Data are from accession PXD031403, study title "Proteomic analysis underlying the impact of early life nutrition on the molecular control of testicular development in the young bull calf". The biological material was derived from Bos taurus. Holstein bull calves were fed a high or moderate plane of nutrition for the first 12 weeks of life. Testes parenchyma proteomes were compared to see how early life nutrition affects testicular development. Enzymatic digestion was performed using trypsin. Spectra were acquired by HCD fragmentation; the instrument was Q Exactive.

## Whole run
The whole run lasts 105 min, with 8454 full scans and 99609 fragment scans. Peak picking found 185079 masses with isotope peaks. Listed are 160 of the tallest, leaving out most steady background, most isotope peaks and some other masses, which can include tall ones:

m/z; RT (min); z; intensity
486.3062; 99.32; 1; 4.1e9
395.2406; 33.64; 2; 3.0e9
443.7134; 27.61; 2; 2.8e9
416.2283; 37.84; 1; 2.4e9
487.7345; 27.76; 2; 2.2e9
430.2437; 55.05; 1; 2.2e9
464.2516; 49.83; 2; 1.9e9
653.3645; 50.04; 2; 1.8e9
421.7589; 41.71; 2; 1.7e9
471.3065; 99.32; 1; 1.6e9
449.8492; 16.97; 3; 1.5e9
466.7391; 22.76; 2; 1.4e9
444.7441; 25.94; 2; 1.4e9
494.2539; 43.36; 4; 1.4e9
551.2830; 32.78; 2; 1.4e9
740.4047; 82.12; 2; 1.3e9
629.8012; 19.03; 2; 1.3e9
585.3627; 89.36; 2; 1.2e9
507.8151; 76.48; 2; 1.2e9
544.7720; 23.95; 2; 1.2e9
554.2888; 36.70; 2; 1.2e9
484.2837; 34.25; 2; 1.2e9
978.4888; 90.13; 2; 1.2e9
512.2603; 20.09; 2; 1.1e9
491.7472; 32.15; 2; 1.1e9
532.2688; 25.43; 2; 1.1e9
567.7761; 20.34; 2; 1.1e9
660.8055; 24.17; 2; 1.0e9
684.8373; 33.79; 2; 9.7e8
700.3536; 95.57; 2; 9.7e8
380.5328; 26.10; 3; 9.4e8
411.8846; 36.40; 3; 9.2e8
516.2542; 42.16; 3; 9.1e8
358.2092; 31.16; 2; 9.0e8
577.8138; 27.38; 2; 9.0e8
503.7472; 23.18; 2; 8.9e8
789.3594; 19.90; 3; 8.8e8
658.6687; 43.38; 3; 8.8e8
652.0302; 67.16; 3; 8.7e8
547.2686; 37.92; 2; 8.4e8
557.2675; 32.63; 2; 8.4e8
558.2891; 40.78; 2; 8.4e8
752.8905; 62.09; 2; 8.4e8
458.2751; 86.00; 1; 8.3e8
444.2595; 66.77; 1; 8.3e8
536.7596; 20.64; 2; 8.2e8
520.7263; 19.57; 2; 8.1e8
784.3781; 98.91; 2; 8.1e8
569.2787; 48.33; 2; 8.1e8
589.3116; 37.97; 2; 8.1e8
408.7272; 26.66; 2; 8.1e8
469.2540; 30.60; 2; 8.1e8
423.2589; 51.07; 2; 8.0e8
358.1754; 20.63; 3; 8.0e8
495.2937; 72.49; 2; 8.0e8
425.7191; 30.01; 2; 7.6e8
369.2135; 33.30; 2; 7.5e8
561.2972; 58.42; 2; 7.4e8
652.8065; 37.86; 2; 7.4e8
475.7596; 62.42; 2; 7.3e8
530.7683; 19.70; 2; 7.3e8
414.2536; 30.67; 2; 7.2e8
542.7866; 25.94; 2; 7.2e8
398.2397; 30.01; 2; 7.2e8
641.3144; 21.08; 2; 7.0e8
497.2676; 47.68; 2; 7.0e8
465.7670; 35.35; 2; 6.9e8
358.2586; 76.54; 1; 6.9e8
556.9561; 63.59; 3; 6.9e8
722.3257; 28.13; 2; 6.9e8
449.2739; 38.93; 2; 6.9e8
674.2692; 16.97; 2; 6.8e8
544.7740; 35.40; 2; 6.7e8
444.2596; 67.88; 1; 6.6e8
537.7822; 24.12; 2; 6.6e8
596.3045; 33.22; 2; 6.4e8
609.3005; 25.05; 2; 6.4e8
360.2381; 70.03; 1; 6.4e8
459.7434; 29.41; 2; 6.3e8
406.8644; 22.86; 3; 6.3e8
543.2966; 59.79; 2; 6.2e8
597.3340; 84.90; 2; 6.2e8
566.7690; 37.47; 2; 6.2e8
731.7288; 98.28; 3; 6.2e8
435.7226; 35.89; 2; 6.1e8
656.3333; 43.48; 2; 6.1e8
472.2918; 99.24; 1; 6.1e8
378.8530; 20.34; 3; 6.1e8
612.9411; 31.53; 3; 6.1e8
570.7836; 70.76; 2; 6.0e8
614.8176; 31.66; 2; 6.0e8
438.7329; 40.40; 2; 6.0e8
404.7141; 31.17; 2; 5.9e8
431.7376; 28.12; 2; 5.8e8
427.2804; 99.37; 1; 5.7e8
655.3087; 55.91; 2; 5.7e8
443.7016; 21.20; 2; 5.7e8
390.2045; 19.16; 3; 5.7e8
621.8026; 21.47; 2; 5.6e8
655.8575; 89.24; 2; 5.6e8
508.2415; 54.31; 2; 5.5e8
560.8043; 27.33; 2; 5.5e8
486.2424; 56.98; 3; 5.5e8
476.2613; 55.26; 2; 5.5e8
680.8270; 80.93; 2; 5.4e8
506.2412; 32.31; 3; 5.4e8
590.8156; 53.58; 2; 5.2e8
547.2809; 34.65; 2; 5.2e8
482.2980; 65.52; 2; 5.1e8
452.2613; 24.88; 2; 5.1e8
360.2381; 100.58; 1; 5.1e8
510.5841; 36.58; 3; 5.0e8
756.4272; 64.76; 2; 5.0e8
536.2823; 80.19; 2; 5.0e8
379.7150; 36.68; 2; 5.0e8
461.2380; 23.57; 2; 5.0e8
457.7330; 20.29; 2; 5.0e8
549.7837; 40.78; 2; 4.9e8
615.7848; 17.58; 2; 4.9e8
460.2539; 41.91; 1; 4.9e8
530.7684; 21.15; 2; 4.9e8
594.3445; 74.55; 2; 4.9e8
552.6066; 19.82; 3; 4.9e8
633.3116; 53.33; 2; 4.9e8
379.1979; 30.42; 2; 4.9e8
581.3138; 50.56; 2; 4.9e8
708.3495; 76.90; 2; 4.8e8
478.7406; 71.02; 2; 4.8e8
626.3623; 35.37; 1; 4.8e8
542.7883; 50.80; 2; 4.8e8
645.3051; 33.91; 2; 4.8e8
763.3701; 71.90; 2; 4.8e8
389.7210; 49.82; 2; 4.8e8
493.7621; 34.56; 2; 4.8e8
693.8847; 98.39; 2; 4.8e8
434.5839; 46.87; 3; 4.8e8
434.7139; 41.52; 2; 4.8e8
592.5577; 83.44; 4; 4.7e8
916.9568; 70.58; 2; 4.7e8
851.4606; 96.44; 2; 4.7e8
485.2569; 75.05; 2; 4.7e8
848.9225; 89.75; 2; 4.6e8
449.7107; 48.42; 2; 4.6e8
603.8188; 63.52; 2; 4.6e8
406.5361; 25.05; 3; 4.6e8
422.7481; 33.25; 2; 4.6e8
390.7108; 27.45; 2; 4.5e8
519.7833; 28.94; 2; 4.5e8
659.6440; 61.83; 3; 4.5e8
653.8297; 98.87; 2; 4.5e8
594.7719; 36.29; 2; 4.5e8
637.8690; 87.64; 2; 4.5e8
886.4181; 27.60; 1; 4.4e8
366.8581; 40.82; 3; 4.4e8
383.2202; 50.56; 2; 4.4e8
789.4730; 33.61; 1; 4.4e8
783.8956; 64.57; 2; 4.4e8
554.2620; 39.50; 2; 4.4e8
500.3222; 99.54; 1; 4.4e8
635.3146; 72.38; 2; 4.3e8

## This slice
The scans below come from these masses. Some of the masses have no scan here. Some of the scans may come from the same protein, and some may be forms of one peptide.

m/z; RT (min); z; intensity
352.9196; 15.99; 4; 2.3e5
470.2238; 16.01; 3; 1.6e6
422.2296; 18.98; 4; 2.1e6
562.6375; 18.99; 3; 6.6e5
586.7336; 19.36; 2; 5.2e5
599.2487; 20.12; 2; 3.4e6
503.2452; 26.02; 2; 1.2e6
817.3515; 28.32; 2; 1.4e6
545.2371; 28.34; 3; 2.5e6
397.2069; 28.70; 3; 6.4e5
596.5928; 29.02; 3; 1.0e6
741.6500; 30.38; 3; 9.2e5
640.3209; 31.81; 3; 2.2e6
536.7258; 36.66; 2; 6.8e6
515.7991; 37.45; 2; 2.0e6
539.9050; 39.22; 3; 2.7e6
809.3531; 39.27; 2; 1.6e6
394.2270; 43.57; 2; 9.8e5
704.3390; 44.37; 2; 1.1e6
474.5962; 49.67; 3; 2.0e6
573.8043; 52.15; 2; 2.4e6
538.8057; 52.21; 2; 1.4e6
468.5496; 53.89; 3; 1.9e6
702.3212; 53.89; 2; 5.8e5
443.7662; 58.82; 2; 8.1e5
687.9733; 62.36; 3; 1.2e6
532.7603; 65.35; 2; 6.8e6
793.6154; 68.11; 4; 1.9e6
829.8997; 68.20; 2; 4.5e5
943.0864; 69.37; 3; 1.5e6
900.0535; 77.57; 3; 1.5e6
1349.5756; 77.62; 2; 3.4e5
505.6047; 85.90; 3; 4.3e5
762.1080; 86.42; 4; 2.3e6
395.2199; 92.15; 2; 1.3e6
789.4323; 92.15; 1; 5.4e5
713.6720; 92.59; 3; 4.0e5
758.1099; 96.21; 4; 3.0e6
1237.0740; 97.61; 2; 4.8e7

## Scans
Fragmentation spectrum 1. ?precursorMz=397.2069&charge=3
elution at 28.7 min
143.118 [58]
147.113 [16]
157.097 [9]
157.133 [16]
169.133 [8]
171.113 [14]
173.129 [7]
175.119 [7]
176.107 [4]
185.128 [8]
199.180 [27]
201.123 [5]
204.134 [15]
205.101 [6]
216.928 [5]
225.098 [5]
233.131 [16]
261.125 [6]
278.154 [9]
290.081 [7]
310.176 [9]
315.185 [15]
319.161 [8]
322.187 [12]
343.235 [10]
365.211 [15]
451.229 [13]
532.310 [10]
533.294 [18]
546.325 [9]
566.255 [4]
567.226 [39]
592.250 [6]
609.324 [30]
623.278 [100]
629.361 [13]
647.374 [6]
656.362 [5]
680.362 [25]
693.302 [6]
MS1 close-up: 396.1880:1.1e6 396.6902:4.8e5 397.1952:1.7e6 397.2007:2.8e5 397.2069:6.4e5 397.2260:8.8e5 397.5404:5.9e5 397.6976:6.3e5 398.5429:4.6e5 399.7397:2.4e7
Likeliest peptide: TMSHQYVPVK
How sure: 0.55
Runners-up: something else (confidence 0.45)
Protein: Uveal autoantigen with coiled-coil domains and ankyrin repeats protein (UACA, Q8HYY4), if the peptide is right
Fragment annotation:
147.113: y1+ +K
343.235: y3+ +PV
567.226: b5-H2O+
205.101: a2+

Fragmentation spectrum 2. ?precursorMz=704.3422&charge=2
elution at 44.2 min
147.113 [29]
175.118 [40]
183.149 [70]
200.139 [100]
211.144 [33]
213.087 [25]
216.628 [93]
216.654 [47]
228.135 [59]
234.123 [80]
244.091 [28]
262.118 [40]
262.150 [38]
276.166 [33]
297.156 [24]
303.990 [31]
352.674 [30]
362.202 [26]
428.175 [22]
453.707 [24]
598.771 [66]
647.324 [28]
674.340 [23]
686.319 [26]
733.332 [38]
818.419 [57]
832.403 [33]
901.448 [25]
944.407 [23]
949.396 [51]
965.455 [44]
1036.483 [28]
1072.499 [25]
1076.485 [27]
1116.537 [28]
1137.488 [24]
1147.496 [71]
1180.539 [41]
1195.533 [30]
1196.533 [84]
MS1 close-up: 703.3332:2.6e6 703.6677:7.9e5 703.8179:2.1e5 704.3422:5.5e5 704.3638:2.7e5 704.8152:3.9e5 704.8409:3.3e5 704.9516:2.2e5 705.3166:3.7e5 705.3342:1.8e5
Likeliest peptide: NLSQM(+15.99)LDEVNTK
How sure: 0.99
Runners-up: -
Protein: Uveal autoantigen with coiled-coil domains and ankyrin repeats protein (UACA, Q8HYY4)
Fragment annotation:
147.113: y1+ +K
362.202: y3+ +NT
818.419: y7+
965.455: y8+ +M(+15.99)
1180.539: y10+ +SQ
647.324: y11++ +L
228.135: b2+ +NL
1076.485: y9-NH3+
297.156: b3-H2O+
686.319: b6-NH3+
200.139: a2+

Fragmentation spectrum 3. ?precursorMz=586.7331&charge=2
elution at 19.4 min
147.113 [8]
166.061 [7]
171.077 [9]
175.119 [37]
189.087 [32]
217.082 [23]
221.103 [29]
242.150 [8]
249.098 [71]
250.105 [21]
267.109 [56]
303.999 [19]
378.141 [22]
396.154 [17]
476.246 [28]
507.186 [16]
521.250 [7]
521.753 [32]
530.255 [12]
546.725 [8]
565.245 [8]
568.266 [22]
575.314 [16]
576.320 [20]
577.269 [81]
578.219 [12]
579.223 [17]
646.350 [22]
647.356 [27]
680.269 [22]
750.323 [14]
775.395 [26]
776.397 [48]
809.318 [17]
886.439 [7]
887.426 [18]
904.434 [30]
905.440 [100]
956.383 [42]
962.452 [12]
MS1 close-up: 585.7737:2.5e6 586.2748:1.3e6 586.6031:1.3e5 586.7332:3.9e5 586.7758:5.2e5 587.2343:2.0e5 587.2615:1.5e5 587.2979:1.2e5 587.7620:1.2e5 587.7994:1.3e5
Likeliest peptide: SEFEDDSSEK
How sure: 0.99
Runners-up: -
Protein: 17S U2 SnRNP complex component HTATSF1 (HTATSF1, A0A3Q1ML81)
Fragment annotation:
147.113: y1+ +K
565.245: y5+
680.269: y6+ +D
809.318: y7+ +E
956.383: y8+ +F
217.082: b2+ +SE
396.154: y7-H2O++
189.087: a2+
578.219: precursor-NH3++
Probably co-isolated: EHEEAVSVDR, 2+, precursor 585.77. Ions: y1+ 175.119, b2+ 267.109, y4+ 476.246, y5+ 575.314, y6+ 646.350, y7+ 775.395, y8+ 904.434

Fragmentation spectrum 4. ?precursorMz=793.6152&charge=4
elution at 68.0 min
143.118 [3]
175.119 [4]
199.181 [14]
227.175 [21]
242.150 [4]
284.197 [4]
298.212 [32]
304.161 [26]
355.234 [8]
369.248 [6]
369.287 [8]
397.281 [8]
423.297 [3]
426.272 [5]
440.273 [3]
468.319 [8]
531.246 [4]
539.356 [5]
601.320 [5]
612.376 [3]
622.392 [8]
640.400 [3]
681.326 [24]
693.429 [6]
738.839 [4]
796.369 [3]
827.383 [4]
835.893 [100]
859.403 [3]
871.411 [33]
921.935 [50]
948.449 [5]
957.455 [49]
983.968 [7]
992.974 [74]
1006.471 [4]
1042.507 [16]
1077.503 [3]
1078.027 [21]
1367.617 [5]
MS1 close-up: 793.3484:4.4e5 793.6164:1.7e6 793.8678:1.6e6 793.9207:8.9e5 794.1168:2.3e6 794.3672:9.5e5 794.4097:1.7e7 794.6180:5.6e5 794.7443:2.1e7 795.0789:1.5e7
Likeliest peptide: HFSEHPGTSQANVQAAATEMAFEEPIDEK
How sure: 0.60
Runners-up: something else (confidence 0.40)
Protein: 17S U2 SnRNP complex component HTATSF1 (HTATSF1, A0A3Q1ML81), if the peptide is right
Fragment annotation:
601.320: y5+
859.403: y7+ +EE
1006.471: y8+ +F
1077.503: y9+ +A
796.369: b15++
531.246: b15+++
Probably co-isolated: LLAVAATAPPDAPNREEVFDER, 3+, precursor 794.41. Ions: y1+ 175.119, b2+ 227.175, b3+ 298.212, y2+ 304.161, b4+ 397.281, b5+ 468.319, b6+ 539.356, b7+ 640.400

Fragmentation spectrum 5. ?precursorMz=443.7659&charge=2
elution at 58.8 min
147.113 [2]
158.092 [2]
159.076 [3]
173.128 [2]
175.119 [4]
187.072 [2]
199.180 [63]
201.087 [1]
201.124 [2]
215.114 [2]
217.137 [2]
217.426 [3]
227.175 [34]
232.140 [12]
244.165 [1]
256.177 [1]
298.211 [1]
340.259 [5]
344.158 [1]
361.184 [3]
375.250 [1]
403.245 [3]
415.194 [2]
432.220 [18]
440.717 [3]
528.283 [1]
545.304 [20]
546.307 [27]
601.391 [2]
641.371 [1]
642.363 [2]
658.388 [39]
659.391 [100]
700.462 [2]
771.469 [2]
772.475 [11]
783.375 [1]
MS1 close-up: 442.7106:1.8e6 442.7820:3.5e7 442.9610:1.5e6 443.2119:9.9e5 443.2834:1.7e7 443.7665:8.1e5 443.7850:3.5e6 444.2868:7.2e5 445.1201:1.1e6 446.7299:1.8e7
Likeliest peptide: DAVEVLIK
How sure: 0.90
Runners-up: -
Protein: Uveal autoantigen with coiled-coil domains and ankyrin repeats protein (UACA, Q8HYY4)
Fragment annotation:
147.113: y1+ +K
601.391: y5+
700.462: y6+ +V
187.072: b2+ +DA
159.076: a2+

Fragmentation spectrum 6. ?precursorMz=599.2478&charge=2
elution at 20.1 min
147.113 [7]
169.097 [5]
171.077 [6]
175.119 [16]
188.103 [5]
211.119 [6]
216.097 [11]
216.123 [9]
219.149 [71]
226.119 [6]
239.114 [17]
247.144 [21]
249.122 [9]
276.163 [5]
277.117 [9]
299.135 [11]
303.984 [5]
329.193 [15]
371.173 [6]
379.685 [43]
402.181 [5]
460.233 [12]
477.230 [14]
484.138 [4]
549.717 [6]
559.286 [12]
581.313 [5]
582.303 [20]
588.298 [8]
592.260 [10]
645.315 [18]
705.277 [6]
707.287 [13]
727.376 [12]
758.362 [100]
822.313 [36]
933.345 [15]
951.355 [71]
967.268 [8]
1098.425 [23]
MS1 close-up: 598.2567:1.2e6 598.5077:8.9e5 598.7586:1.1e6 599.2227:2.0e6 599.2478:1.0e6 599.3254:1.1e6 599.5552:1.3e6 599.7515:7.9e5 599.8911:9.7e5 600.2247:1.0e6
Likeliest peptide: VFEDDDSNEK
How sure: 0.99
Runners-up: -
Protein: 17S U2 SnRNP complex component HTATSF1 (HTATSF1, A0A3Q1ML81)
Fragment annotation:
147.113: y1+ +K
477.230: y4+ +SNE
592.260: y5+ +D
707.287: y6+ +D
822.313: y7+ +D
951.355: y8+ +E
1098.425: y9+ +F
549.717: y9++
247.144: b2+ +VF
933.345: y8-H2O+
219.149: a2+
249.122: internal-FE-CO
277.117: internal-FE

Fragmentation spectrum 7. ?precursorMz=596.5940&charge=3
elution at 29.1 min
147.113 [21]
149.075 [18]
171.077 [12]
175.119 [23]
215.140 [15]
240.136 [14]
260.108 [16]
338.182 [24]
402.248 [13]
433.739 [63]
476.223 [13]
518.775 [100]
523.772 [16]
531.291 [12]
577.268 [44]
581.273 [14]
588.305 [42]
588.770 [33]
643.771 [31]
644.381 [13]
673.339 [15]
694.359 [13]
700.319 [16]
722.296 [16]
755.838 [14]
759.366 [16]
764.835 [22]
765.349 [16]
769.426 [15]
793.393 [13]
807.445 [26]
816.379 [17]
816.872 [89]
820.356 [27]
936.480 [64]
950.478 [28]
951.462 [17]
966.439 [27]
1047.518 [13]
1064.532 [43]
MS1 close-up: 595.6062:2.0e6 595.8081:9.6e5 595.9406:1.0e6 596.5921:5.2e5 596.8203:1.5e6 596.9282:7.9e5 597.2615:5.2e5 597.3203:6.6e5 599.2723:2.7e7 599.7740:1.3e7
Likeliest peptide: MQELYGDTKDDDTEK
How sure: 0.90
Runners-up: -
Protein: 17S U2 SnRNP complex component HTATSF1 (HTATSF1, A0A3Q1ML81)
Fragment annotation:
147.113: y1+ +K
722.296: y6+
476.223: y8++ +TK
643.771: y11++ +YGD
700.319: y12++ +L
764.835: y13++ +E
260.108: b2+ +MQ
755.838: y13-H2O++
820.356: y14-NH3++
Probably co-isolated: KQEYLEVQR, 2+, precursor 596.82. Ions: y1+ 175.119, y3+ 402.248, y4+ 531.291, y5+ 644.381, y6+ 807.445, y7+ 936.480

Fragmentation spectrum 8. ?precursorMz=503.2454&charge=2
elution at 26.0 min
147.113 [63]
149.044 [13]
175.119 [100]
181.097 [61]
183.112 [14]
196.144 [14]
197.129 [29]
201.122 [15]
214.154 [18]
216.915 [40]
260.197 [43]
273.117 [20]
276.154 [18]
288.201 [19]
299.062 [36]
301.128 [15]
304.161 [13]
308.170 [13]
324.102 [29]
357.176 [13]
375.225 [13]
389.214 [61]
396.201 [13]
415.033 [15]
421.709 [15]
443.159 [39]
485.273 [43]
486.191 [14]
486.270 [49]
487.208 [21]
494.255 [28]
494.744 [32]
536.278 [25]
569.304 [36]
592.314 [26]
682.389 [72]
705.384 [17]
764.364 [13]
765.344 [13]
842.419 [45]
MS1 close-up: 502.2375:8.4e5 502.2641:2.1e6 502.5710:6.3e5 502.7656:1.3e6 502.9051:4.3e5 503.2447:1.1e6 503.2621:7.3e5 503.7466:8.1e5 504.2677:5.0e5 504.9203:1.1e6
Likeliest peptide: YC(+57.02)LGHVEK
How sure: 0.99
Runners-up: -
Protein: Phosphomannomutase 2 (PMM2, Q3SZJ9)
Fragment annotation:
147.113: y1+ +K
276.154: y2+ +E
375.225: y3+ +V
569.304: y5+ +GH
682.389: y6+ +L
842.419: y7+ +C(+57.02)
421.709: y7++
324.102: b2+ +YC(+57.02)
308.170: internal-LGH

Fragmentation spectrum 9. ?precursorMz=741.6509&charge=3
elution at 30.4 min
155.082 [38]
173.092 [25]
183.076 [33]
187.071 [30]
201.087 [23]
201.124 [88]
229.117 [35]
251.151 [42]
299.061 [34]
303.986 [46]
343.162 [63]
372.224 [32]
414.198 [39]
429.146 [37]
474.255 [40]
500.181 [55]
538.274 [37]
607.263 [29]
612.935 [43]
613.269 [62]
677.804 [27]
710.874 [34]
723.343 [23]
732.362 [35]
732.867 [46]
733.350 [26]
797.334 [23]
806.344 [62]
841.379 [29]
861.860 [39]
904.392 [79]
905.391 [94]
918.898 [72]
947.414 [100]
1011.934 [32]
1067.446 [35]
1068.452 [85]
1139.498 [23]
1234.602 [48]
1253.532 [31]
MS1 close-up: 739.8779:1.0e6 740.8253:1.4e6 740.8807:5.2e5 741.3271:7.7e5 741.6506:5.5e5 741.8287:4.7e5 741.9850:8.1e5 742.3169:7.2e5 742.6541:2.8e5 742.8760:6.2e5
Likeliest peptide: EAEGPQEESEESC(+57.02)LERESK
How sure: 0.60
Runners-up: something else (confidence 0.40)
Protein: 17S U2 SnRNP complex component HTATSF1 (HTATSF1, A0A3Q1ML81), if the peptide is right
Fragment annotation:
806.344: y13++
918.898: y15++ +PQ
947.414: y16++ +G
1011.934: y17++ +E
201.087: b2+ +EA
797.334: y13-H2O++
861.860: y14-NH3++
183.076: b2-H2O+
173.092: a2+

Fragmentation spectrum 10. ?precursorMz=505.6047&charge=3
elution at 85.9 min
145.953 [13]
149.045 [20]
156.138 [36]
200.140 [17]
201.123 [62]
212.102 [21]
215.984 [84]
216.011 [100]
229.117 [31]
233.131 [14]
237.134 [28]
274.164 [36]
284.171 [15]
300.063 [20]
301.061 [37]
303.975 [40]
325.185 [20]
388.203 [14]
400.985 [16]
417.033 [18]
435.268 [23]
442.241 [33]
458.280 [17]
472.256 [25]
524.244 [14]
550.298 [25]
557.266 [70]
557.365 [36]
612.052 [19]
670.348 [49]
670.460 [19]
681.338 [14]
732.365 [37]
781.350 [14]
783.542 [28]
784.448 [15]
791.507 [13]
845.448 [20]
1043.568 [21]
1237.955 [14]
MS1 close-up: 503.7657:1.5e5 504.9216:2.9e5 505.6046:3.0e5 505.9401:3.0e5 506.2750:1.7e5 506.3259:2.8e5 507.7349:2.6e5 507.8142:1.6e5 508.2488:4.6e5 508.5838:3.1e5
Likeliest peptide: FPNLPYLIDGTHK
How sure: 0.99
Runners-up: -
Protein: Glutathione S-transferase Mu 1 (GSTM1, Q9N0V4)
Fragment annotation:
284.171: y2+ +HK
442.241: y4+ +GT
557.266: y5+ +D
670.348: y6+ +I
1043.568: y9+ +PYL
472.256: b4+
732.365: b6+ +PY
845.448: b7+ +L
325.185: internal-PNL

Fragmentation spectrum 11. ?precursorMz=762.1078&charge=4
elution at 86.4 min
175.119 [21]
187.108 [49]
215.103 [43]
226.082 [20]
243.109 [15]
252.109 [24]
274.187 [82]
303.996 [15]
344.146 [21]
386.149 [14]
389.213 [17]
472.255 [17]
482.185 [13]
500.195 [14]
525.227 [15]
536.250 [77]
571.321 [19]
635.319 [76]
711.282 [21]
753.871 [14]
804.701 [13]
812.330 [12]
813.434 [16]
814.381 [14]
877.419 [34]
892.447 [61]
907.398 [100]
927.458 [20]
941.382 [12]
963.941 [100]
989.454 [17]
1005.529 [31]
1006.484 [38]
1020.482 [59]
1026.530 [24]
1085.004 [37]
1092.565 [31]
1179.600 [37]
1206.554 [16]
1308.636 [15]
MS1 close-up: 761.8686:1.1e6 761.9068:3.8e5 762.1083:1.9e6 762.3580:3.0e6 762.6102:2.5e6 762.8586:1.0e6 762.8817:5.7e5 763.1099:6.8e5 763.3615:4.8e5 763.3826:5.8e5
Likeliest peptide: HNLC(+57.02)GETEEEMIRVDILENQVM(+15.99)DVR
How sure: 0.99
Runners-up: -
Protein: Glutathione S-transferase Mu 1 (GSTM1, Q9N0V4)
Fragment annotation:
175.119: y1+ +R
274.187: y2+ +V
389.213: y3+ +D
536.250: y4+ +M(+15.99)
635.319: y5+ +V
877.419: y7+ +NQ
252.109: b2+ +HN
525.227: b4+ +LC(+57.02)
711.282: b6+ +GE
812.330: b7+ +T
941.382: b8+ +E
907.398: b15++
963.941: b16++ +I
1020.482: b17++ +L
1085.004: b18++ +E
472.255: y4-CH4SO+
571.321: y5-CH4SO+
243.109: internal-NQ
Probably co-isolated: DVESSIESDMALVK, 2+, precursor 761.87. Ions: b2+ 215.103, b3+ 344.146, y8+ 892.447, y9+ 1005.529, y10+ 1092.565, y11+ 1179.600, y12+ 1308.636

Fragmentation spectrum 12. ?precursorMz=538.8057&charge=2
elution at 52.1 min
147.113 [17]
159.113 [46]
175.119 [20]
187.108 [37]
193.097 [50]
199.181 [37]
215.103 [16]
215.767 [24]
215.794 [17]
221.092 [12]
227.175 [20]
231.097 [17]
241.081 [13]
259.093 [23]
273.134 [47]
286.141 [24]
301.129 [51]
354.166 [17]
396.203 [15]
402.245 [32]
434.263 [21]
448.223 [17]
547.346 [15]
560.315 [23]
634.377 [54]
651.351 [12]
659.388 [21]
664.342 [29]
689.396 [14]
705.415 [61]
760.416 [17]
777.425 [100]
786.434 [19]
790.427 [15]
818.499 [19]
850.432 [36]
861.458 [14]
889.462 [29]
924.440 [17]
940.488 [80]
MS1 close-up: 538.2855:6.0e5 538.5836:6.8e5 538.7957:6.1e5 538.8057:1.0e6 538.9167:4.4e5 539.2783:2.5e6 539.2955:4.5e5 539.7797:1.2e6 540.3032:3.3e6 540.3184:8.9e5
Likeliest peptide: LLTDVQLM(+15.99)K
How sure: 0.90
Runners-up: -
Protein: Heat shock factor protein 1 (HSF1, Q08DJ8)
Fragment annotation:
147.113: y1+ +K
850.432: y7+
227.175: b2+ +LL
786.434: y7-CH4SO+
199.181: a2+
Probably co-isolated: HYLFDVQR, 2+, precursor 539.28. Ions: y1+ 175.119, b2+ 301.129, y3+ 402.245, y5+ 664.342, y6+ 777.425, y7+ 940.488

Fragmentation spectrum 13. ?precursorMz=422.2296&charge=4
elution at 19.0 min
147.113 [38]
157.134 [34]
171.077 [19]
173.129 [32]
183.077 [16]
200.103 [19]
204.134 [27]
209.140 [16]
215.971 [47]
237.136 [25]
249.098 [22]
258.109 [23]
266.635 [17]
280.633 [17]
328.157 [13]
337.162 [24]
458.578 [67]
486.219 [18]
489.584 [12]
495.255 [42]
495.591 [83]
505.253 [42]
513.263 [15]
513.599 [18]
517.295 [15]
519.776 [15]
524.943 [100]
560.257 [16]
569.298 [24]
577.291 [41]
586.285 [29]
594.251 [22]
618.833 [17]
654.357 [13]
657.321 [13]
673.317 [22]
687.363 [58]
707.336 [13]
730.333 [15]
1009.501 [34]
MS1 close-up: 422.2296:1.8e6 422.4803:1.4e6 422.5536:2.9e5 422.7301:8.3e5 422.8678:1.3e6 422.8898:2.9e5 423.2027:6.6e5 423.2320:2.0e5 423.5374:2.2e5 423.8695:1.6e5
Likeliest peptide: LAQHVKPEEHEQLK
How sure: 0.99
Runners-up: -
Protein: Uveal autoantigen with coiled-coil domains and ankyrin repeats protein (UACA, Q8HYY4)
Fragment annotation:
147.113: y1+ +K
517.295: y4+ +EQL
654.357: y5+ +H
1009.501: y8+ +PEE
505.253: y8++
569.298: y9++ +K
618.833: y10++ +V
687.363: y11++ +H
458.578: y11+++
524.943: y13+++ +AQ
157.134: a2+
337.162: internal-AQH

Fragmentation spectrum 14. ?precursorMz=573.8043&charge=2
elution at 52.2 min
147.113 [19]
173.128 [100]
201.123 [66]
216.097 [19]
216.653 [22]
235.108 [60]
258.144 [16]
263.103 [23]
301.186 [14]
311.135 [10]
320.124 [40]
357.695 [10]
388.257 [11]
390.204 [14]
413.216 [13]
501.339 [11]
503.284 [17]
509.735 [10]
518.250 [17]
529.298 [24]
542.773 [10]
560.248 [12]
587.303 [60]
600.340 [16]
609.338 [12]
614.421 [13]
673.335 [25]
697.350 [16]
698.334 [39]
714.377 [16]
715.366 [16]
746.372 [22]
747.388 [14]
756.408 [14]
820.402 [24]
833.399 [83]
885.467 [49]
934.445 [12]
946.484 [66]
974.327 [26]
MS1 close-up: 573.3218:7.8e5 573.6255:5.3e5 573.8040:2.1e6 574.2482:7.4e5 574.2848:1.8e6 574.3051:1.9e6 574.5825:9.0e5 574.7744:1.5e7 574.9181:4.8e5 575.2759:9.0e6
Likeliest peptide: SLLSNELNEK
How sure: 0.99
Runners-up: -
Protein: Uveal autoantigen with coiled-coil domains and ankyrin repeats protein (UACA, Q8HYY4)
Fragment annotation:
147.113: y1+ +K
503.284: y4+ +LNE
746.372: y6+ +NE
833.399: y7+ +S
946.484: y8+ +L
201.123: b2+ +SL
258.144: y2-H2O+
173.128: a2+
Probably co-isolated: DFGIQPVEDK, 2+, precursor 574.29. Ions: b2+ 263.103, b3+ 320.124, y5+ 587.303, y6+ 715.366, y8+ 885.467

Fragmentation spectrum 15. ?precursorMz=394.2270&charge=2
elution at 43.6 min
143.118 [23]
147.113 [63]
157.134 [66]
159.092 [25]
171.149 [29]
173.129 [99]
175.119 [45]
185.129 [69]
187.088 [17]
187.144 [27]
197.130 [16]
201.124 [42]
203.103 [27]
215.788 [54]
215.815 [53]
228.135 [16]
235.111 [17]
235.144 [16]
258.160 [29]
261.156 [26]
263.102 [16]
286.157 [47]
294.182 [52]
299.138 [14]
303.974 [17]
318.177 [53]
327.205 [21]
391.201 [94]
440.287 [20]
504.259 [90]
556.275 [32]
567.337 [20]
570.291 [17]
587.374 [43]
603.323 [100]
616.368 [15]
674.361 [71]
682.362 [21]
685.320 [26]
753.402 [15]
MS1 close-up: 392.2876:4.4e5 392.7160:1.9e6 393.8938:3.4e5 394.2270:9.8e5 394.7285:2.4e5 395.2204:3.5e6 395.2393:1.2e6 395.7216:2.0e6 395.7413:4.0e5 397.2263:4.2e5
Likeliest peptide: LAVWGNK
How sure: 0.99
Runners-up: -
Protein: Glutathione S-transferase Mu 1 (GSTM1, Q9N0V4)
Fragment annotation:
147.113: y1+ +K
261.156: y2+ +N
318.177: y3+ +G
504.259: y4+ +W
603.323: y5+ +V
674.361: y6+ +A
185.129: b2+ +LA
157.134: a2+
159.092: W immonium

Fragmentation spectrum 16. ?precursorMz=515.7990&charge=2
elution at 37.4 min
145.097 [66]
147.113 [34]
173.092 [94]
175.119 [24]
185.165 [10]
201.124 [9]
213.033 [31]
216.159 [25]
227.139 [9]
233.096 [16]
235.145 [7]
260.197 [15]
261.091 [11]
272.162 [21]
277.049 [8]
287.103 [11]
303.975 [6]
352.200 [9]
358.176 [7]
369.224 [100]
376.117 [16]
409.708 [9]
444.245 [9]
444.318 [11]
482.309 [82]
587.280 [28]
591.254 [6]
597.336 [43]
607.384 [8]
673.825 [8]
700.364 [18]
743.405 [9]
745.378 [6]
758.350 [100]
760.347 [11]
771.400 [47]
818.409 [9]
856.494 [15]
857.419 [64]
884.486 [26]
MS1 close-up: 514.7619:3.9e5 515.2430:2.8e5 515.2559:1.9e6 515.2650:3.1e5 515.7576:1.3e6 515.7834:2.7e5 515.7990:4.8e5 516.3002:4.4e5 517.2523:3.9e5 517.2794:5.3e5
Likeliest peptide: RESVDLALK
How sure: 0.70
Runners-up: something else (confidence 0.30)
Protein: 17S U2 SnRNP complex component HTATSF1 (HTATSF1, A0A3Q1ML81), if the peptide is right
Fragment annotation:
147.113: y1+ +K
260.197: y2+ +L
444.318: y4+ +LA
587.280: b5+
700.364: b6+ +L
771.400: b7+ +A
884.486: b8+ +L
743.405: a7+
856.494: a8+
Probably co-isolated: TAVC(+57.02)DIPPR, 2+, precursor 514.76. Ions: b2+ 173.092, y1+ 175.119, b3+ 272.162, y3+ 369.224, y4+ 482.309, y5+ 597.336

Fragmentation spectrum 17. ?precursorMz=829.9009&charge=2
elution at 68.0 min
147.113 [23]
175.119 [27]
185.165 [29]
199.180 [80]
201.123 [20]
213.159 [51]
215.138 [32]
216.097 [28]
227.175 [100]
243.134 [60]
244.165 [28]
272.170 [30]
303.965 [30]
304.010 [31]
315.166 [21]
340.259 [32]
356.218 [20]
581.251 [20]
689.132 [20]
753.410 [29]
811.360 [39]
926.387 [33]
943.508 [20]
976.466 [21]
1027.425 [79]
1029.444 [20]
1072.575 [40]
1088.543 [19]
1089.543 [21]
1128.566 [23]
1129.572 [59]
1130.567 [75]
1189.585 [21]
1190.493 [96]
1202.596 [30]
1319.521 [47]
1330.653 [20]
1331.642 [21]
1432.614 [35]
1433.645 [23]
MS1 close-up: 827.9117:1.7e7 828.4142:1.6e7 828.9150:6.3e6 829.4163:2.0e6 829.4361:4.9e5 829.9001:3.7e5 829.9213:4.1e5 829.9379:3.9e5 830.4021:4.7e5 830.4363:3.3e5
Likeliest peptide: LLLEYTDTNYEER
How sure: 0.99
Runners-up: -
Protein: Glutathione S-transferase Mu 1 (GSTM1, Q9N0V4)
Fragment annotation:
175.119: y1+ +R
811.360: y6+
926.387: y7+ +D
1027.425: y8+ +T
1190.493: y9+ +Y
1319.521: y10+ +E
1432.614: y11+ +L
227.175: b2+ +LL
340.259: b3+ +L
199.180: a2+
356.218: internal-LLE

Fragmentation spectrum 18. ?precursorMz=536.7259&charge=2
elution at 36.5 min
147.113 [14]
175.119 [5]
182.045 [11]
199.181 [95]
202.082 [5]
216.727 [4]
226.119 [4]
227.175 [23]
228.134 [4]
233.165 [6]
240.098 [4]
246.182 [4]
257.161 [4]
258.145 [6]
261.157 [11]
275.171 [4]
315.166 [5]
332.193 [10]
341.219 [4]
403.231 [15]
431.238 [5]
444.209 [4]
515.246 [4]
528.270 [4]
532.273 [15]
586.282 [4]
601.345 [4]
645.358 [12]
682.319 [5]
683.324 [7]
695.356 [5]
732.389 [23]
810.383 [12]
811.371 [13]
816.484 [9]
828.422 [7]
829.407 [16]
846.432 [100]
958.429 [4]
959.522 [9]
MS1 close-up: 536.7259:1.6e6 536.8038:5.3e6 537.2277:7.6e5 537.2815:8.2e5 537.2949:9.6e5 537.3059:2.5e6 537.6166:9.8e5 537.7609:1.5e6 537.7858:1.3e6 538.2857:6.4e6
Likeliest peptide: DM(+15.99)DC(+57.02)FLQK
How sure: 0.90
Runners-up: -
Protein: Phosphomannomutase 2 (PMM2, Q3SZJ9)
Fragment annotation:
147.113: y1+ +K
275.171: y2+ +Q
695.356: y5+ +C(+57.02)FL
810.383: y6+ +D
257.161: y2-H2O+
258.145: y2-NH3+
Probably co-isolated: LINSLEAANK, 2+, precursor 536.80. Ions: b2+ 227.175, y2+ 261.157, y3+ 332.193, b3+ 341.219, y4+ 403.231, y5+ 532.273, y6+ 645.358, y7+ 732.389, y8+ 846.432, y9+ 959.522

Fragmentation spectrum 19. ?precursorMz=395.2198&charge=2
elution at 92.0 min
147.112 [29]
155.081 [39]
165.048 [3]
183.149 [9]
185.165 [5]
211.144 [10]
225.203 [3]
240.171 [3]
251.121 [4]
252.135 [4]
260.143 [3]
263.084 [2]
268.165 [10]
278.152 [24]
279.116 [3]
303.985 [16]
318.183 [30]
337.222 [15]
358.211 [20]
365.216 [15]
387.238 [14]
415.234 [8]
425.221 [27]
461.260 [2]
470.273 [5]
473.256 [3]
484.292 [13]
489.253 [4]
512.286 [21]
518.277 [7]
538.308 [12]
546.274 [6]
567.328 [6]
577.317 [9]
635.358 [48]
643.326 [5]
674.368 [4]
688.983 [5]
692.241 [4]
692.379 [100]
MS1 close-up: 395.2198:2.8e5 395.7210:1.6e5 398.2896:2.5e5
Likeliest peptide: PGPLFMK
How sure: 0.99
Runners-up: -
Protein: Glutathione S-transferase Mu 1 (GSTM1, Q9N0V4)
Fragment annotation:
147.112: y1+ +K
278.152: y2+ +M
425.221: y3+ +F
538.308: y4+ +L
635.358: y5+ +P
318.183: y5++
692.379: y6+ +G
155.081: b2+ +PG
252.135: b3+ +P
365.216: b4+ +L
512.286: b5+ +F
643.326: b6+ +M
260.143: y2-H2O+
337.222: a4+
484.292: a5+
183.149: internal-PL-CO
211.144: internal-PL
251.121: internal-FM-CO
268.165: internal-GPL
279.116: internal-FM
358.211: internal-PLF
415.234: internal-GPLF
489.253: internal-PLFM

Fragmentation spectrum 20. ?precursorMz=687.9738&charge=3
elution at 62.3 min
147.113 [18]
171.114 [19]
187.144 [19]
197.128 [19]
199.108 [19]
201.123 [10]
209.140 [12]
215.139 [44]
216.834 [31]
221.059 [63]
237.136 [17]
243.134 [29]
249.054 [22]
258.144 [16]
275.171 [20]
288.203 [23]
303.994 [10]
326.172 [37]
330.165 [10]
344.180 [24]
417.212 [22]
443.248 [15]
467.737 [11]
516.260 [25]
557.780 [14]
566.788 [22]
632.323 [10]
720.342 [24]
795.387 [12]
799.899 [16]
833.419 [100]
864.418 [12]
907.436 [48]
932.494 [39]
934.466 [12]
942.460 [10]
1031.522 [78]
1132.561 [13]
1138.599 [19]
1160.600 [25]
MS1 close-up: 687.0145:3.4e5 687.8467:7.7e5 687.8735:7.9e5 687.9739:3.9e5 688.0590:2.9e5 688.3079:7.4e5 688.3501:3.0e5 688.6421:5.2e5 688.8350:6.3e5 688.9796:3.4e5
Likeliest peptide: no reliable match

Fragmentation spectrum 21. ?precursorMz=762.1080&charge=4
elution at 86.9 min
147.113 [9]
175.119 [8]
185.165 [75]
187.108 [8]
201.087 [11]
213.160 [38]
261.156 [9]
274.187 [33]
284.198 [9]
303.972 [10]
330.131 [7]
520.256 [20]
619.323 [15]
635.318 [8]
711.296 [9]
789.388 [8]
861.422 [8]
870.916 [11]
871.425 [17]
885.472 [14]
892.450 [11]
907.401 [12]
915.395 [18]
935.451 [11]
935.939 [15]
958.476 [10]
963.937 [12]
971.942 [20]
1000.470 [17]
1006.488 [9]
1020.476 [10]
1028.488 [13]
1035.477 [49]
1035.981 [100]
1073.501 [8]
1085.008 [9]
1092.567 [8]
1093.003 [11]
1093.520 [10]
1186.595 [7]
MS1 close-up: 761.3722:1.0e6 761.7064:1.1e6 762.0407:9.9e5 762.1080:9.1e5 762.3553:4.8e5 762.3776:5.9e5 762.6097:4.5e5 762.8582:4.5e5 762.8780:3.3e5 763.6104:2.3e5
Same precursor as scan 11. A modification may sit on another residue here, which would move the fragments between the two sites. Shared peaks include scan 11's b6+, y1+ and y2+.
Likeliest peptide: HNLC(+57.02)GETEEEM(+15.99)IRVDILENQVMDVR
How sure: 0.90
Runners-up: -
Protein: Glutathione S-transferase Mu 1 (GSTM1, Q9N0V4)
Fragment annotation:
175.119: y1+ +R
274.187: y2+ +V
520.256: y4+ +MD
619.323: y5+ +V
861.422: y7+ +NQ
711.296: b6+
915.395: b15++
971.942: b16++ +I
1028.488: b17++ +L
1093.003: b18++ +E
Probably co-isolated: LVAEEYYEVLDHC(+57.02)SSILNK, 3+, precursor 761.37. Ions: y1+ 147.113, b2+ 213.160, y2+ 261.156, b3+ 284.198, y8+ 958.476, y9+ 1073.501, y10+ 1186.595

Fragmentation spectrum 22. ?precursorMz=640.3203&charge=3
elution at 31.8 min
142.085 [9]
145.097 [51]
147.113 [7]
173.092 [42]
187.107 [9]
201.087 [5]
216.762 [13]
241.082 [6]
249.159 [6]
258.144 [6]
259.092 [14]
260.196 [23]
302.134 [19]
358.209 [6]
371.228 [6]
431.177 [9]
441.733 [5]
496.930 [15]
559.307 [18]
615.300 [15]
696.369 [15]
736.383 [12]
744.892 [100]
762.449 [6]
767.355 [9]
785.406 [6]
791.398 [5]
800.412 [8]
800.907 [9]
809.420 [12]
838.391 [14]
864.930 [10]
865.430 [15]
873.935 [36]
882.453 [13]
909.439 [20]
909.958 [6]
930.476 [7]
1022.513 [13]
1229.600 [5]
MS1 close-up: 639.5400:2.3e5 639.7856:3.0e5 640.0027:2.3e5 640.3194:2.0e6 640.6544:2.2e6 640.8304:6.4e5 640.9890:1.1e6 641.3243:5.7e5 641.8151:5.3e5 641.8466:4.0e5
Likeliest peptide: TAEEPPQRQPPEPSDLK
How sure: 0.99
Runners-up: -
Protein: 17S U2 SnRNP complex component HTATSF1 (HTATSF1, A0A3Q1ML81)
Fragment annotation:
147.113: y1+ +K
260.196: y2+ +L
559.307: y5+ +PSD
785.406: y7+ +PE
882.453: y8+ +P
441.733: y8++
696.369: y12++
744.892: y13++ +P
809.420: y14++ +E
873.935: y15++ +E
173.092: b2+ +TA
302.134: b3+ +E
431.177: b4+ +E
909.439: b8+
865.430: y8-NH3+
736.383: y13-NH3++
800.412: y14-H2O++
800.907: y14-NH3++
864.930: y15-H2O++
145.097: a2+
201.087: internal-AE
241.082: internal-EE-H2O
259.092: internal-EE

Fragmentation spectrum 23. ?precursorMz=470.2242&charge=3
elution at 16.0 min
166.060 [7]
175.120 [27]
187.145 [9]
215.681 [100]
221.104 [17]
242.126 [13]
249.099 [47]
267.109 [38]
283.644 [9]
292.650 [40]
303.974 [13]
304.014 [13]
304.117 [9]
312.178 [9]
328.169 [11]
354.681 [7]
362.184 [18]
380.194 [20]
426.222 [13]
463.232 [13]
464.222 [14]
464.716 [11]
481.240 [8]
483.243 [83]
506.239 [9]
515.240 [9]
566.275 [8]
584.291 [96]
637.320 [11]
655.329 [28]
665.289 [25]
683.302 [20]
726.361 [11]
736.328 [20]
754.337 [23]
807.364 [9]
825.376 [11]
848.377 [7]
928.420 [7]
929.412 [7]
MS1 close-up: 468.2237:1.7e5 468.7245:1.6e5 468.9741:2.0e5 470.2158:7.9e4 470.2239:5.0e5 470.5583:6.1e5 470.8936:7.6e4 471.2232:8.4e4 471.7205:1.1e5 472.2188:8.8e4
Likeliest peptide: EHLTSDAATGNHR
How sure: 0.99
Runners-up: -
Protein: Uveal autoantigen with coiled-coil domains and ankyrin repeats protein (UACA, Q8HYY4)
Fragment annotation:
175.120: y1+ +R
312.178: y2+ +H
426.222: y3+ +N
483.243: y4+ +G
242.126: y4++
584.291: y5+ +T
292.650: y5++
655.329: y6+ +A
328.169: y6++
726.361: y7+ +A
928.420: y9+ +SD
464.716: y9++
515.240: y10++ +T
267.109: b2+ +EH
380.194: b3+ +L
481.240: b4+ +T
683.302: b6+ +SD
754.337: b7+ +A
825.376: b8+ +A
283.644: y5-H2O++
637.320: y6-H2O+
354.681: y7-H2O++
506.239: y10-H2O++
249.099: b2-H2O+
362.184: b3-H2O+
463.232: b4-H2O+
665.289: b6-H2O+
736.328: b7-H2O+
807.364: b8-H2O+
464.222: precursor-H2O+++
304.117: internal-TSD

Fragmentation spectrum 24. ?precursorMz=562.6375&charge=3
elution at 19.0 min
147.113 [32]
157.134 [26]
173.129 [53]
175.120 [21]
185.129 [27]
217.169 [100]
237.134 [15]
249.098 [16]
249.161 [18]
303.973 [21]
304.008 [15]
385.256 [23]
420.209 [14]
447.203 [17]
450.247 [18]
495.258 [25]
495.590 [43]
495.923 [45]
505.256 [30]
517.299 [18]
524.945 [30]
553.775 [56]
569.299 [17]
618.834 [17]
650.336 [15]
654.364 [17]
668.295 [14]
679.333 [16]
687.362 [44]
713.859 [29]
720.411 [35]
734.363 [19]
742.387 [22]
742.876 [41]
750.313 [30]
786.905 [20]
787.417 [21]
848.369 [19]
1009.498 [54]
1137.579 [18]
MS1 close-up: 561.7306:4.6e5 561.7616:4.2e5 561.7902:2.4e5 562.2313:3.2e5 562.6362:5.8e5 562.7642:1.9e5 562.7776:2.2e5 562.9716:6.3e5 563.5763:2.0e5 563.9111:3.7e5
The same neutral mass as scan 13, in a different charge state and at about the same time. Shared peaks include scan 13's y4+, y5+, y8+, y8++, y9++, y10++, y11++ and y13+++.
Likeliest peptide: LAQHVKPEEHEQLK
How sure: 0.99
Runners-up: -
Protein: Uveal autoantigen with coiled-coil domains and ankyrin repeats protein (UACA, Q8HYY4)
Fragment annotation:
147.113: y1+ +K
517.299: y4+ +EQL
654.364: y5+ +H
1009.498: y8+ +PEE
505.256: y8++
569.299: y9++ +K
618.834: y10++ +V
687.362: y11++ +H
786.905: y13++ +AQ
524.945: y13+++
185.129: b2+ +LA
450.247: b4+ +QH
713.859: b12++
742.387: y12-H2O++
742.876: y12-NH3++
157.134: a2+

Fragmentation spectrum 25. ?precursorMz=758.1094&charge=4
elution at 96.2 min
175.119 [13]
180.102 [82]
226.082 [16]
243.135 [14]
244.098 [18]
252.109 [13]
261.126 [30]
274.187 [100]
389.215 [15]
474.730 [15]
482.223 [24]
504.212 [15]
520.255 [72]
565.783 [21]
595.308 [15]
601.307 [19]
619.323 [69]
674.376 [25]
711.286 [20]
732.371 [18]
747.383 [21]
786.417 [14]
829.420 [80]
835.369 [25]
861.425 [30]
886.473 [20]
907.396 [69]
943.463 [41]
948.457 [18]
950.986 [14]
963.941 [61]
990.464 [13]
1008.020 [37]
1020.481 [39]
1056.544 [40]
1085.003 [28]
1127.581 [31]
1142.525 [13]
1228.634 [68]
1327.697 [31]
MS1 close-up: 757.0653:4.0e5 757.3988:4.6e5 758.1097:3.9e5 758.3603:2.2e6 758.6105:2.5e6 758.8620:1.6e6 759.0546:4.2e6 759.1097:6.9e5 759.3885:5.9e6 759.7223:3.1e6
Against scan 11, this peptide measures about 15.99 Da lighter. The peaks in common include that scan's b6+, b15++, b16++, b17++, b18++, y1+, y2+ and y3+. Moved by the same mass: that scan's y4+ to 520.255, y5+ to 619.323, y7+ to 861.425.
Likeliest peptide: HNLC(+57.02)GETEEEMIRVDILENQVMDVR
How sure: 0.99
Runners-up: -
Protein: Glutathione S-transferase Mu 1 (GSTM1, Q9N0V4)
Fragment annotation:
175.119: y1+ +R
274.187: y2+ +V
389.215: y3+ +D
520.255: y4+ +M
619.323: y5+ +V
747.383: y6+ +Q
861.425: y7+ +N
990.464: y8+ +E
252.109: b2+ +HN
711.286: b6+
907.396: b15++
963.941: b16++ +I
1020.481: b17++ +L
1085.003: b18++ +E
601.307: y5-H2O+
243.135: internal-LE

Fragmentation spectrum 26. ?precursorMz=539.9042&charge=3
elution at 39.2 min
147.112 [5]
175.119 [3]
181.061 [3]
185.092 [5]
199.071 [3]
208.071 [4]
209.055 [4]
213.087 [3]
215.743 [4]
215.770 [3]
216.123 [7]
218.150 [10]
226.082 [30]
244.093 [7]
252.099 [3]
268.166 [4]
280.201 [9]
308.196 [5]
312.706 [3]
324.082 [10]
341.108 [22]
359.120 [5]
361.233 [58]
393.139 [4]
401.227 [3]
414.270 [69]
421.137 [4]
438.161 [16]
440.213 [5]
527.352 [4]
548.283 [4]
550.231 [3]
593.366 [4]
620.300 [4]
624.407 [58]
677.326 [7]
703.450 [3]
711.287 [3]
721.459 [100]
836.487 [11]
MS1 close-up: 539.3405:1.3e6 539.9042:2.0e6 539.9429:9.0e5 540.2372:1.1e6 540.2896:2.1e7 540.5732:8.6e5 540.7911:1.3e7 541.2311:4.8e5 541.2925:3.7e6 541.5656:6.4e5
Likeliest peptide: HNLC(+57.02)GETEEEMIR
How sure: 0.90
Runners-up: -
Protein: Glutathione S-transferase Mu 1 (GSTM1, Q9N0V4)
Fragment annotation:
175.119: y1+ +R
548.283: y4+ +EMI
677.326: y5+ +E
711.287: b6+
Probably co-isolated: ENDPPIPVAK, 2+, precursor 540.29. Ions: y1+ 147.112, y2+ 218.150, b2+ 244.093, b3+ 359.120, y4+ 414.270, y5+ 527.352, y6+ 624.407, y7+ 721.459, y8+ 836.487

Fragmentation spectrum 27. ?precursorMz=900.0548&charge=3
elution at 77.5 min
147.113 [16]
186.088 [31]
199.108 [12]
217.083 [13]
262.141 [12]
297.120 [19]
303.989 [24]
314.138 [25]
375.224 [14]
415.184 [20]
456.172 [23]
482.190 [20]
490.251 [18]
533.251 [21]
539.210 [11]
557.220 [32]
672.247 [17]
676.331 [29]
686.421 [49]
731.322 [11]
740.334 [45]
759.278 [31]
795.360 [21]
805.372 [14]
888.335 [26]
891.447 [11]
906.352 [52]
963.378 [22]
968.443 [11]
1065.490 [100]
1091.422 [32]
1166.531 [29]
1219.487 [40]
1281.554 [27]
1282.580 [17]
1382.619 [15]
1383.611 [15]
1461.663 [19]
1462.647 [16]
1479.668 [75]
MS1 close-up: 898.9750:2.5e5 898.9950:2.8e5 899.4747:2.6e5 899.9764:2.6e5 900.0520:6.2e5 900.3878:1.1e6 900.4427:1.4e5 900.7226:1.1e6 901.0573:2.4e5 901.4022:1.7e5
Likeliest peptide: DPGGETDSFGQQPTDTPYEWDLDK
How sure: 0.85
Runners-up: PDGGETDSFGQQPTDTPYEWDLDK (confidence 0.10)
These differ by one swap of neighbours.
Protein: 17S U2 SnRNP complex component HTATSF1 (HTATSF1, A0A3Q1ML81)
Fragment annotation under the best match:
147.113: y1+ +K
262.141: y2+ +D
375.224: y3+ +L
490.251: y4+ +D
676.331: y5+ +W
805.372: y6+ +E
968.443: y7+ +Y
1065.490: y8+ +P
533.251: y8++
1166.531: y9+ +T
1281.554: y10+ +D
1382.619: y11+ +T
1479.668: y12+ +P
740.334: y12++
456.172: b5+
557.220: b6+ +T
672.247: b7+ +D
759.278: b8+ +S
906.352: b9+ +F
963.378: b10+ +G
1091.422: b11+ +Q
1219.487: b12+ +Q
1461.663: y12-H2O+
1462.647: y12-NH3+
731.322: y12-H2O++
795.360: y13-H2O++
539.210: b6-H2O+
888.335: b9-H2O+
186.088: internal-GQ
199.108: internal-PT
217.083: internal-TD
415.184: internal-PTDT
1383.611: y11+ iso1

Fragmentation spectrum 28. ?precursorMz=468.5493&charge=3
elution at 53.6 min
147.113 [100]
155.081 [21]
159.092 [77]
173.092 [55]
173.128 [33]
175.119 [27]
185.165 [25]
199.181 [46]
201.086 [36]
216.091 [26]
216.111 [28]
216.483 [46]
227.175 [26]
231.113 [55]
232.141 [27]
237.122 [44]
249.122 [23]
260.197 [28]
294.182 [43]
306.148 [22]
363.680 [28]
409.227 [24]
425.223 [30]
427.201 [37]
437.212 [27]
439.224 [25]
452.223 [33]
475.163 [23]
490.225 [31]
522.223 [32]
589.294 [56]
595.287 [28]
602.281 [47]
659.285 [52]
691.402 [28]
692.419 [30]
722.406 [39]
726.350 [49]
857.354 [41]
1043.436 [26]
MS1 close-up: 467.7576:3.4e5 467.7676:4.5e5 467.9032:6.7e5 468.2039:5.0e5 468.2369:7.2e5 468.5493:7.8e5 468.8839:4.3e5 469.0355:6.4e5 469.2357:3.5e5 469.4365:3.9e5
Likeliest peptide: AESGWFHVEEGR
How sure: 0.99
Runners-up: -
Protein: 17S U2 SnRNP complex component HTATSF1 (HTATSF1, A0A3Q1ML81)
Fragment annotation:
175.119: y1+ +R
232.141: y2+ +G
490.225: y4+ +EE
589.294: y5+ +V
726.350: y6+ +H
363.680: y6++
437.212: y7++ +F
602.281: y10++ +SGW
201.086: b2+ +AE
173.092: a2+
159.092: W immonium

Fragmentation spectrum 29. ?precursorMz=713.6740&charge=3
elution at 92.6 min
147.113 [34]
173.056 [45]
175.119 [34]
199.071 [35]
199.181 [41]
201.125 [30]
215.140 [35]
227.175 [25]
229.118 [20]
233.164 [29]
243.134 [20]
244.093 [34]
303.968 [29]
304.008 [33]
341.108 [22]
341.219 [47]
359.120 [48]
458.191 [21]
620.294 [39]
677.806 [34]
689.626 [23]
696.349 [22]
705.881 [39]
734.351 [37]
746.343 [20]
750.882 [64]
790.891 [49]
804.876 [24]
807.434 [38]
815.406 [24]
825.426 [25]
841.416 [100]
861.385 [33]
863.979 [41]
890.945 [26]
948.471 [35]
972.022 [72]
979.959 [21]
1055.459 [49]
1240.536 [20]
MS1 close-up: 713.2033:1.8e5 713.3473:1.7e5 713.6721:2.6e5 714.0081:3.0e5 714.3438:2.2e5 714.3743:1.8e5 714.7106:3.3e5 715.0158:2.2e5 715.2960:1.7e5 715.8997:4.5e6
Likeliest peptide: N(+0.98)GADVTLLDALGHDSSYYAR
How sure: 0.98
Runners-up: -
Protein: Uveal autoantigen with coiled-coil domains and ankyrin repeats protein (UACA, Q8HYY4)
Fragment annotation:
175.119: y1+ +R
746.343: y6+
861.385: y7+ +D
1055.459: y9+ +GH
620.294: y11++ +AL
677.806: y12++ +D
734.351: y13++ +L
790.891: y14++ +L
841.416: y15++ +T
890.945: y16++ +V
948.471: y17++ +D
173.056: b2+ +N(+0.98)G
244.093: b3+ +A
359.120: b4+ +D
458.191: b5+ +V
341.108: b4-H2O+
199.181: internal-LL-CO
201.125: internal-VT
215.140: internal-TL
227.175: internal-LL
229.118: internal-LD

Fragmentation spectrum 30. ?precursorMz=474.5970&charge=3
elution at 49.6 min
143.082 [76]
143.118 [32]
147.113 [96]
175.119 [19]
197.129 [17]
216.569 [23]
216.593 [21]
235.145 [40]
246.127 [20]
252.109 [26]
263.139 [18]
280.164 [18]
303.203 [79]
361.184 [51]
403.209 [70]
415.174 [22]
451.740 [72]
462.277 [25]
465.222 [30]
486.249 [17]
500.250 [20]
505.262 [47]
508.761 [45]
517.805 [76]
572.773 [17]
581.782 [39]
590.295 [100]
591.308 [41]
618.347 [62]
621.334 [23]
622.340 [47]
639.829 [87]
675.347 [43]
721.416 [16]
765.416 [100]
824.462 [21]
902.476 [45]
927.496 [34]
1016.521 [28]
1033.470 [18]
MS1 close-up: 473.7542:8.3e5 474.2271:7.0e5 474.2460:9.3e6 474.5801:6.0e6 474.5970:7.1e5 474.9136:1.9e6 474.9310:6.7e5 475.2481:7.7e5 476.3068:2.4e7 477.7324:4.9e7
Likeliest peptide: NSSVPLAEHLQVK
How sure: 0.90
Runners-up: -
Protein: Uveal autoantigen with coiled-coil domains and ankyrin repeats protein (UACA, Q8HYY4)
Fragment annotation:
147.113: y1+ +K
824.462: y7+
517.805: y9++ +PL
Probably co-isolated: AAVYNHFISDGVK, 3+, precursor 474.24. Ions: b2+ 143.082, y3+ 303.203, y5+ 505.262, y6+ 618.347, y7+ 765.416, y8+ 902.476, y9+ 1016.521

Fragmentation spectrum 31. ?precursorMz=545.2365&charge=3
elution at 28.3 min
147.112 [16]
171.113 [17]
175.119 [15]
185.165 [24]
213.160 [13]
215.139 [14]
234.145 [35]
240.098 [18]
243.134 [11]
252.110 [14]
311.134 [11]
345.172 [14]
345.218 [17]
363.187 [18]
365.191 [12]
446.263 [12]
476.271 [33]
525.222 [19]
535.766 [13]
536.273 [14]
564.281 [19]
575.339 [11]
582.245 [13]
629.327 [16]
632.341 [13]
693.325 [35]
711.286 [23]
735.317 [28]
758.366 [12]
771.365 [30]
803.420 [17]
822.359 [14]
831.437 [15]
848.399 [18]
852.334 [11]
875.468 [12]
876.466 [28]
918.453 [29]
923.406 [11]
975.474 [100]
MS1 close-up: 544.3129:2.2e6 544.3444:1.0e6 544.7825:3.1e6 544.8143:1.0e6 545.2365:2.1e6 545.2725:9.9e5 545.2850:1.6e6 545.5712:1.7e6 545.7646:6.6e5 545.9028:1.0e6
Relative to scan 26, this peptide measures about 16.00 Da heavier. Recurring here: that scan's b6+ and y1+. Shifted by that mass: that scan's y4+ to 564.281, y5+ to 693.325.
Likeliest peptide: HNLC(+57.02)GETEEEM(+15.99)IR
How sure: 0.99
Runners-up: -
Protein: Glutathione S-transferase Mu 1 (GSTM1, Q9N0V4)
Fragment annotation:
175.119: y1+ +R
564.281: y4+ +EM(+15.99)I
693.325: y5+ +E
822.359: y6+ +E
923.406: y7+ +T
252.110: b2+ +HN
365.191: b3+ +L
525.222: b4+ +C(+57.02)
582.245: b5+ +G
711.286: b6+ +E
629.327: y5-CH4SO+
758.366: y6-CH4SO+
Probably co-isolated: IGDNNVIESK, 2+, precursor 544.78. Ions: y1+ 147.112, b2+ 171.113, y2+ 234.145, y3+ 363.187, y4+ 476.271, y5+ 575.339, y7+ 803.420, y8+ 918.453, y9+ 975.474

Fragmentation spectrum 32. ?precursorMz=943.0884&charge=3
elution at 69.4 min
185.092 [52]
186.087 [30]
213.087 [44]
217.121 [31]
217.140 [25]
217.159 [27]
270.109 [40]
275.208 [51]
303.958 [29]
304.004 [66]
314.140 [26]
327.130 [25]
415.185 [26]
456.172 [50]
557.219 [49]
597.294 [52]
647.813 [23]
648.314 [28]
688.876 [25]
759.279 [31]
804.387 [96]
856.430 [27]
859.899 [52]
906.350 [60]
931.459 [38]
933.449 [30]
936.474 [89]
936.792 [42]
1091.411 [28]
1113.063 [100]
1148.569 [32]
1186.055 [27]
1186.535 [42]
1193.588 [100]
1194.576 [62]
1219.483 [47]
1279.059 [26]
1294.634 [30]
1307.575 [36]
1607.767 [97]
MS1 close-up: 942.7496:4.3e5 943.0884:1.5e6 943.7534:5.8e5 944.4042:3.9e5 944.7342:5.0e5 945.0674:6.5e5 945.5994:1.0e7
Likeliest peptide: DPGGETDSFGQQPTDTPYEWDLDKK via the M+1 peak
How sure: 0.95
Runners-up: -
Protein: 17S U2 SnRNP complex component HTATSF1 (HTATSF1, A0A3Q1ML81)
Fragment annotation:
275.208: y2+ +KK
933.449: y7+
1193.588: y9+ +PY
597.294: y9++
1294.634: y10+ +T
647.813: y10++
1607.767: y13+ +PTD
804.387: y13++
1186.055: y20++
1279.059: y22++ +GE
1307.575: y23++ +G
213.087: b2+ +DP
270.109: b3+ +G
327.130: b4+ +G
456.172: b5+ +E
557.219: b6+ +T
759.279: b8+ +DS
906.350: b9+ +F
1091.411: b11+ +GQ
1219.483: b12+ +Q
859.899: y14-NH3++
185.092: a2+
186.087: internal-GQ
415.185: internal-PTDT
648.314: y10++ iso1

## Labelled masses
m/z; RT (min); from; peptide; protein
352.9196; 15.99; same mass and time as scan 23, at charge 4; EHLTSDAATGNHR; UACA
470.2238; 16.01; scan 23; EHLTSDAATGNHR; UACA
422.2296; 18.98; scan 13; LAQHVKPEEHEQLK; UACA
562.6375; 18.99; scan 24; LAQHVKPEEHEQLK; UACA
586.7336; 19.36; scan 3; SEFEDDSSEK; HTATSF1
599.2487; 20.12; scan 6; VFEDDDSNEK; HTATSF1
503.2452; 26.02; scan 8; YC(+57.02)LGHVEK; PMM2
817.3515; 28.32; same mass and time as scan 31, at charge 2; HNLC(+57.02)GETEEEM(+15.99)IR; GSTM1
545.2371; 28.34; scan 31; HNLC(+57.02)GETEEEM(+15.99)IR; GSTM1
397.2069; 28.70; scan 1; TMSHQYVPVK (uncertain); UACA, if the peptide is right
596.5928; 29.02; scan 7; MQELYGDTKDDDTEK; HTATSF1
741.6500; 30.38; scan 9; EAEGPQEESEESC(+57.02)LERESK (uncertain); HTATSF1, if the peptide is right
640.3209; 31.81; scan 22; TAEEPPQRQPPEPSDLK; HTATSF1
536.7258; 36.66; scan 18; DM(+15.99)DC(+57.02)FLQK; PMM2
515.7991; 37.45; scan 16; RESVDLALK (uncertain); HTATSF1, if the peptide is right
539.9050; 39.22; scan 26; HNLC(+57.02)GETEEEMIR; GSTM1
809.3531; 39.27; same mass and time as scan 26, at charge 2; HNLC(+57.02)GETEEEMIR; GSTM1
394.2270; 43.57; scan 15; LAVWGNK; GSTM1
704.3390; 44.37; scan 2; NLSQM(+15.99)LDEVNTK; UACA
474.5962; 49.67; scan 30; NSSVPLAEHLQVK; UACA
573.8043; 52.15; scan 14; SLLSNELNEK; UACA
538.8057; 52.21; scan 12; LLTDVQLM(+15.99)K; HSF1
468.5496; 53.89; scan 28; AESGWFHVEEGR; HTATSF1
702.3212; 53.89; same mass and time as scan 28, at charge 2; AESGWFHVEEGR; HTATSF1
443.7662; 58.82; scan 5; DAVEVLIK; UACA
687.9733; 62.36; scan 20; unassigned; -
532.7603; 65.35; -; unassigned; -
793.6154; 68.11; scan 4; HFSEHPGTSQANVQAAATEMAFEEPIDEK (uncertain); HTATSF1, if the peptide is right
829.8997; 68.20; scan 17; LLLEYTDTNYEER; GSTM1
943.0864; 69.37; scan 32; DPGGETDSFGQQPTDTPYEWDLDKK via the M+1 peak; HTATSF1
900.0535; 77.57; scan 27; DPGGETDSFGQQPTDTPYEWDLDK; HTATSF1
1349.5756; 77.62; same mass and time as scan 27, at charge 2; DPGGETDSFGQQPTDTPYEWDLDK; HTATSF1
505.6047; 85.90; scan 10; FPNLPYLIDGTHK; GSTM1
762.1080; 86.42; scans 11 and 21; HNLC(+57.02)GETEEEMIRVDILENQVM(+15.99)DVR; GSTM1
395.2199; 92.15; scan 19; PGPLFMK; GSTM1
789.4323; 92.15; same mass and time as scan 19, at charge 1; PGPLFMK; GSTM1
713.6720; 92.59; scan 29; N(+0.98)GADVTLLDALGHDSSYYAR; UACA
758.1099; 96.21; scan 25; HNLC(+57.02)GETEEEMIRVDILENQVMDVR; GSTM1
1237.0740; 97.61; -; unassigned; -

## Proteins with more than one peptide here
- Scans 2, 5, 13, 14, 23, 24, 29 and 30: 7 peptides of Uveal autoantigen with coiled-coil domains and ankyrin repeats protein (UACA, Q8HYY4). These scans cover residues 201-228, 263-274, 510-522, 622-631, 663-676 and 1146-1158 of its 1401 residues. Scan 1 may belong here too.
- Scans 3, 6, 7, 22, 27, 28 and 32: 7 peptides of 17S U2 SnRNP complex component HTATSF1 (HTATSF1, A0A3Q1ML81). These scans cover residues 18-57, 96-112, 120-131, 617-626 and 714-723 of its 773 residues. Scans 4, 9 and 16 may belong here too.
- Scans 8 and 18: 2 peptides of Phosphomannomutase 2 (PMM2, Q3SZJ9). These scans cover residues 27-34 and 191-198 of its 246 residues.
- Scans 10, 11, 15, 17, 19, 21, 25, 26 and 31: 6 peptides of Glutathione S-transferase Mu 1 (GSTM1, Q9N0V4). These scans cover residues 19-31, 57-69, 84-108 and 205-218 of its 218 residues.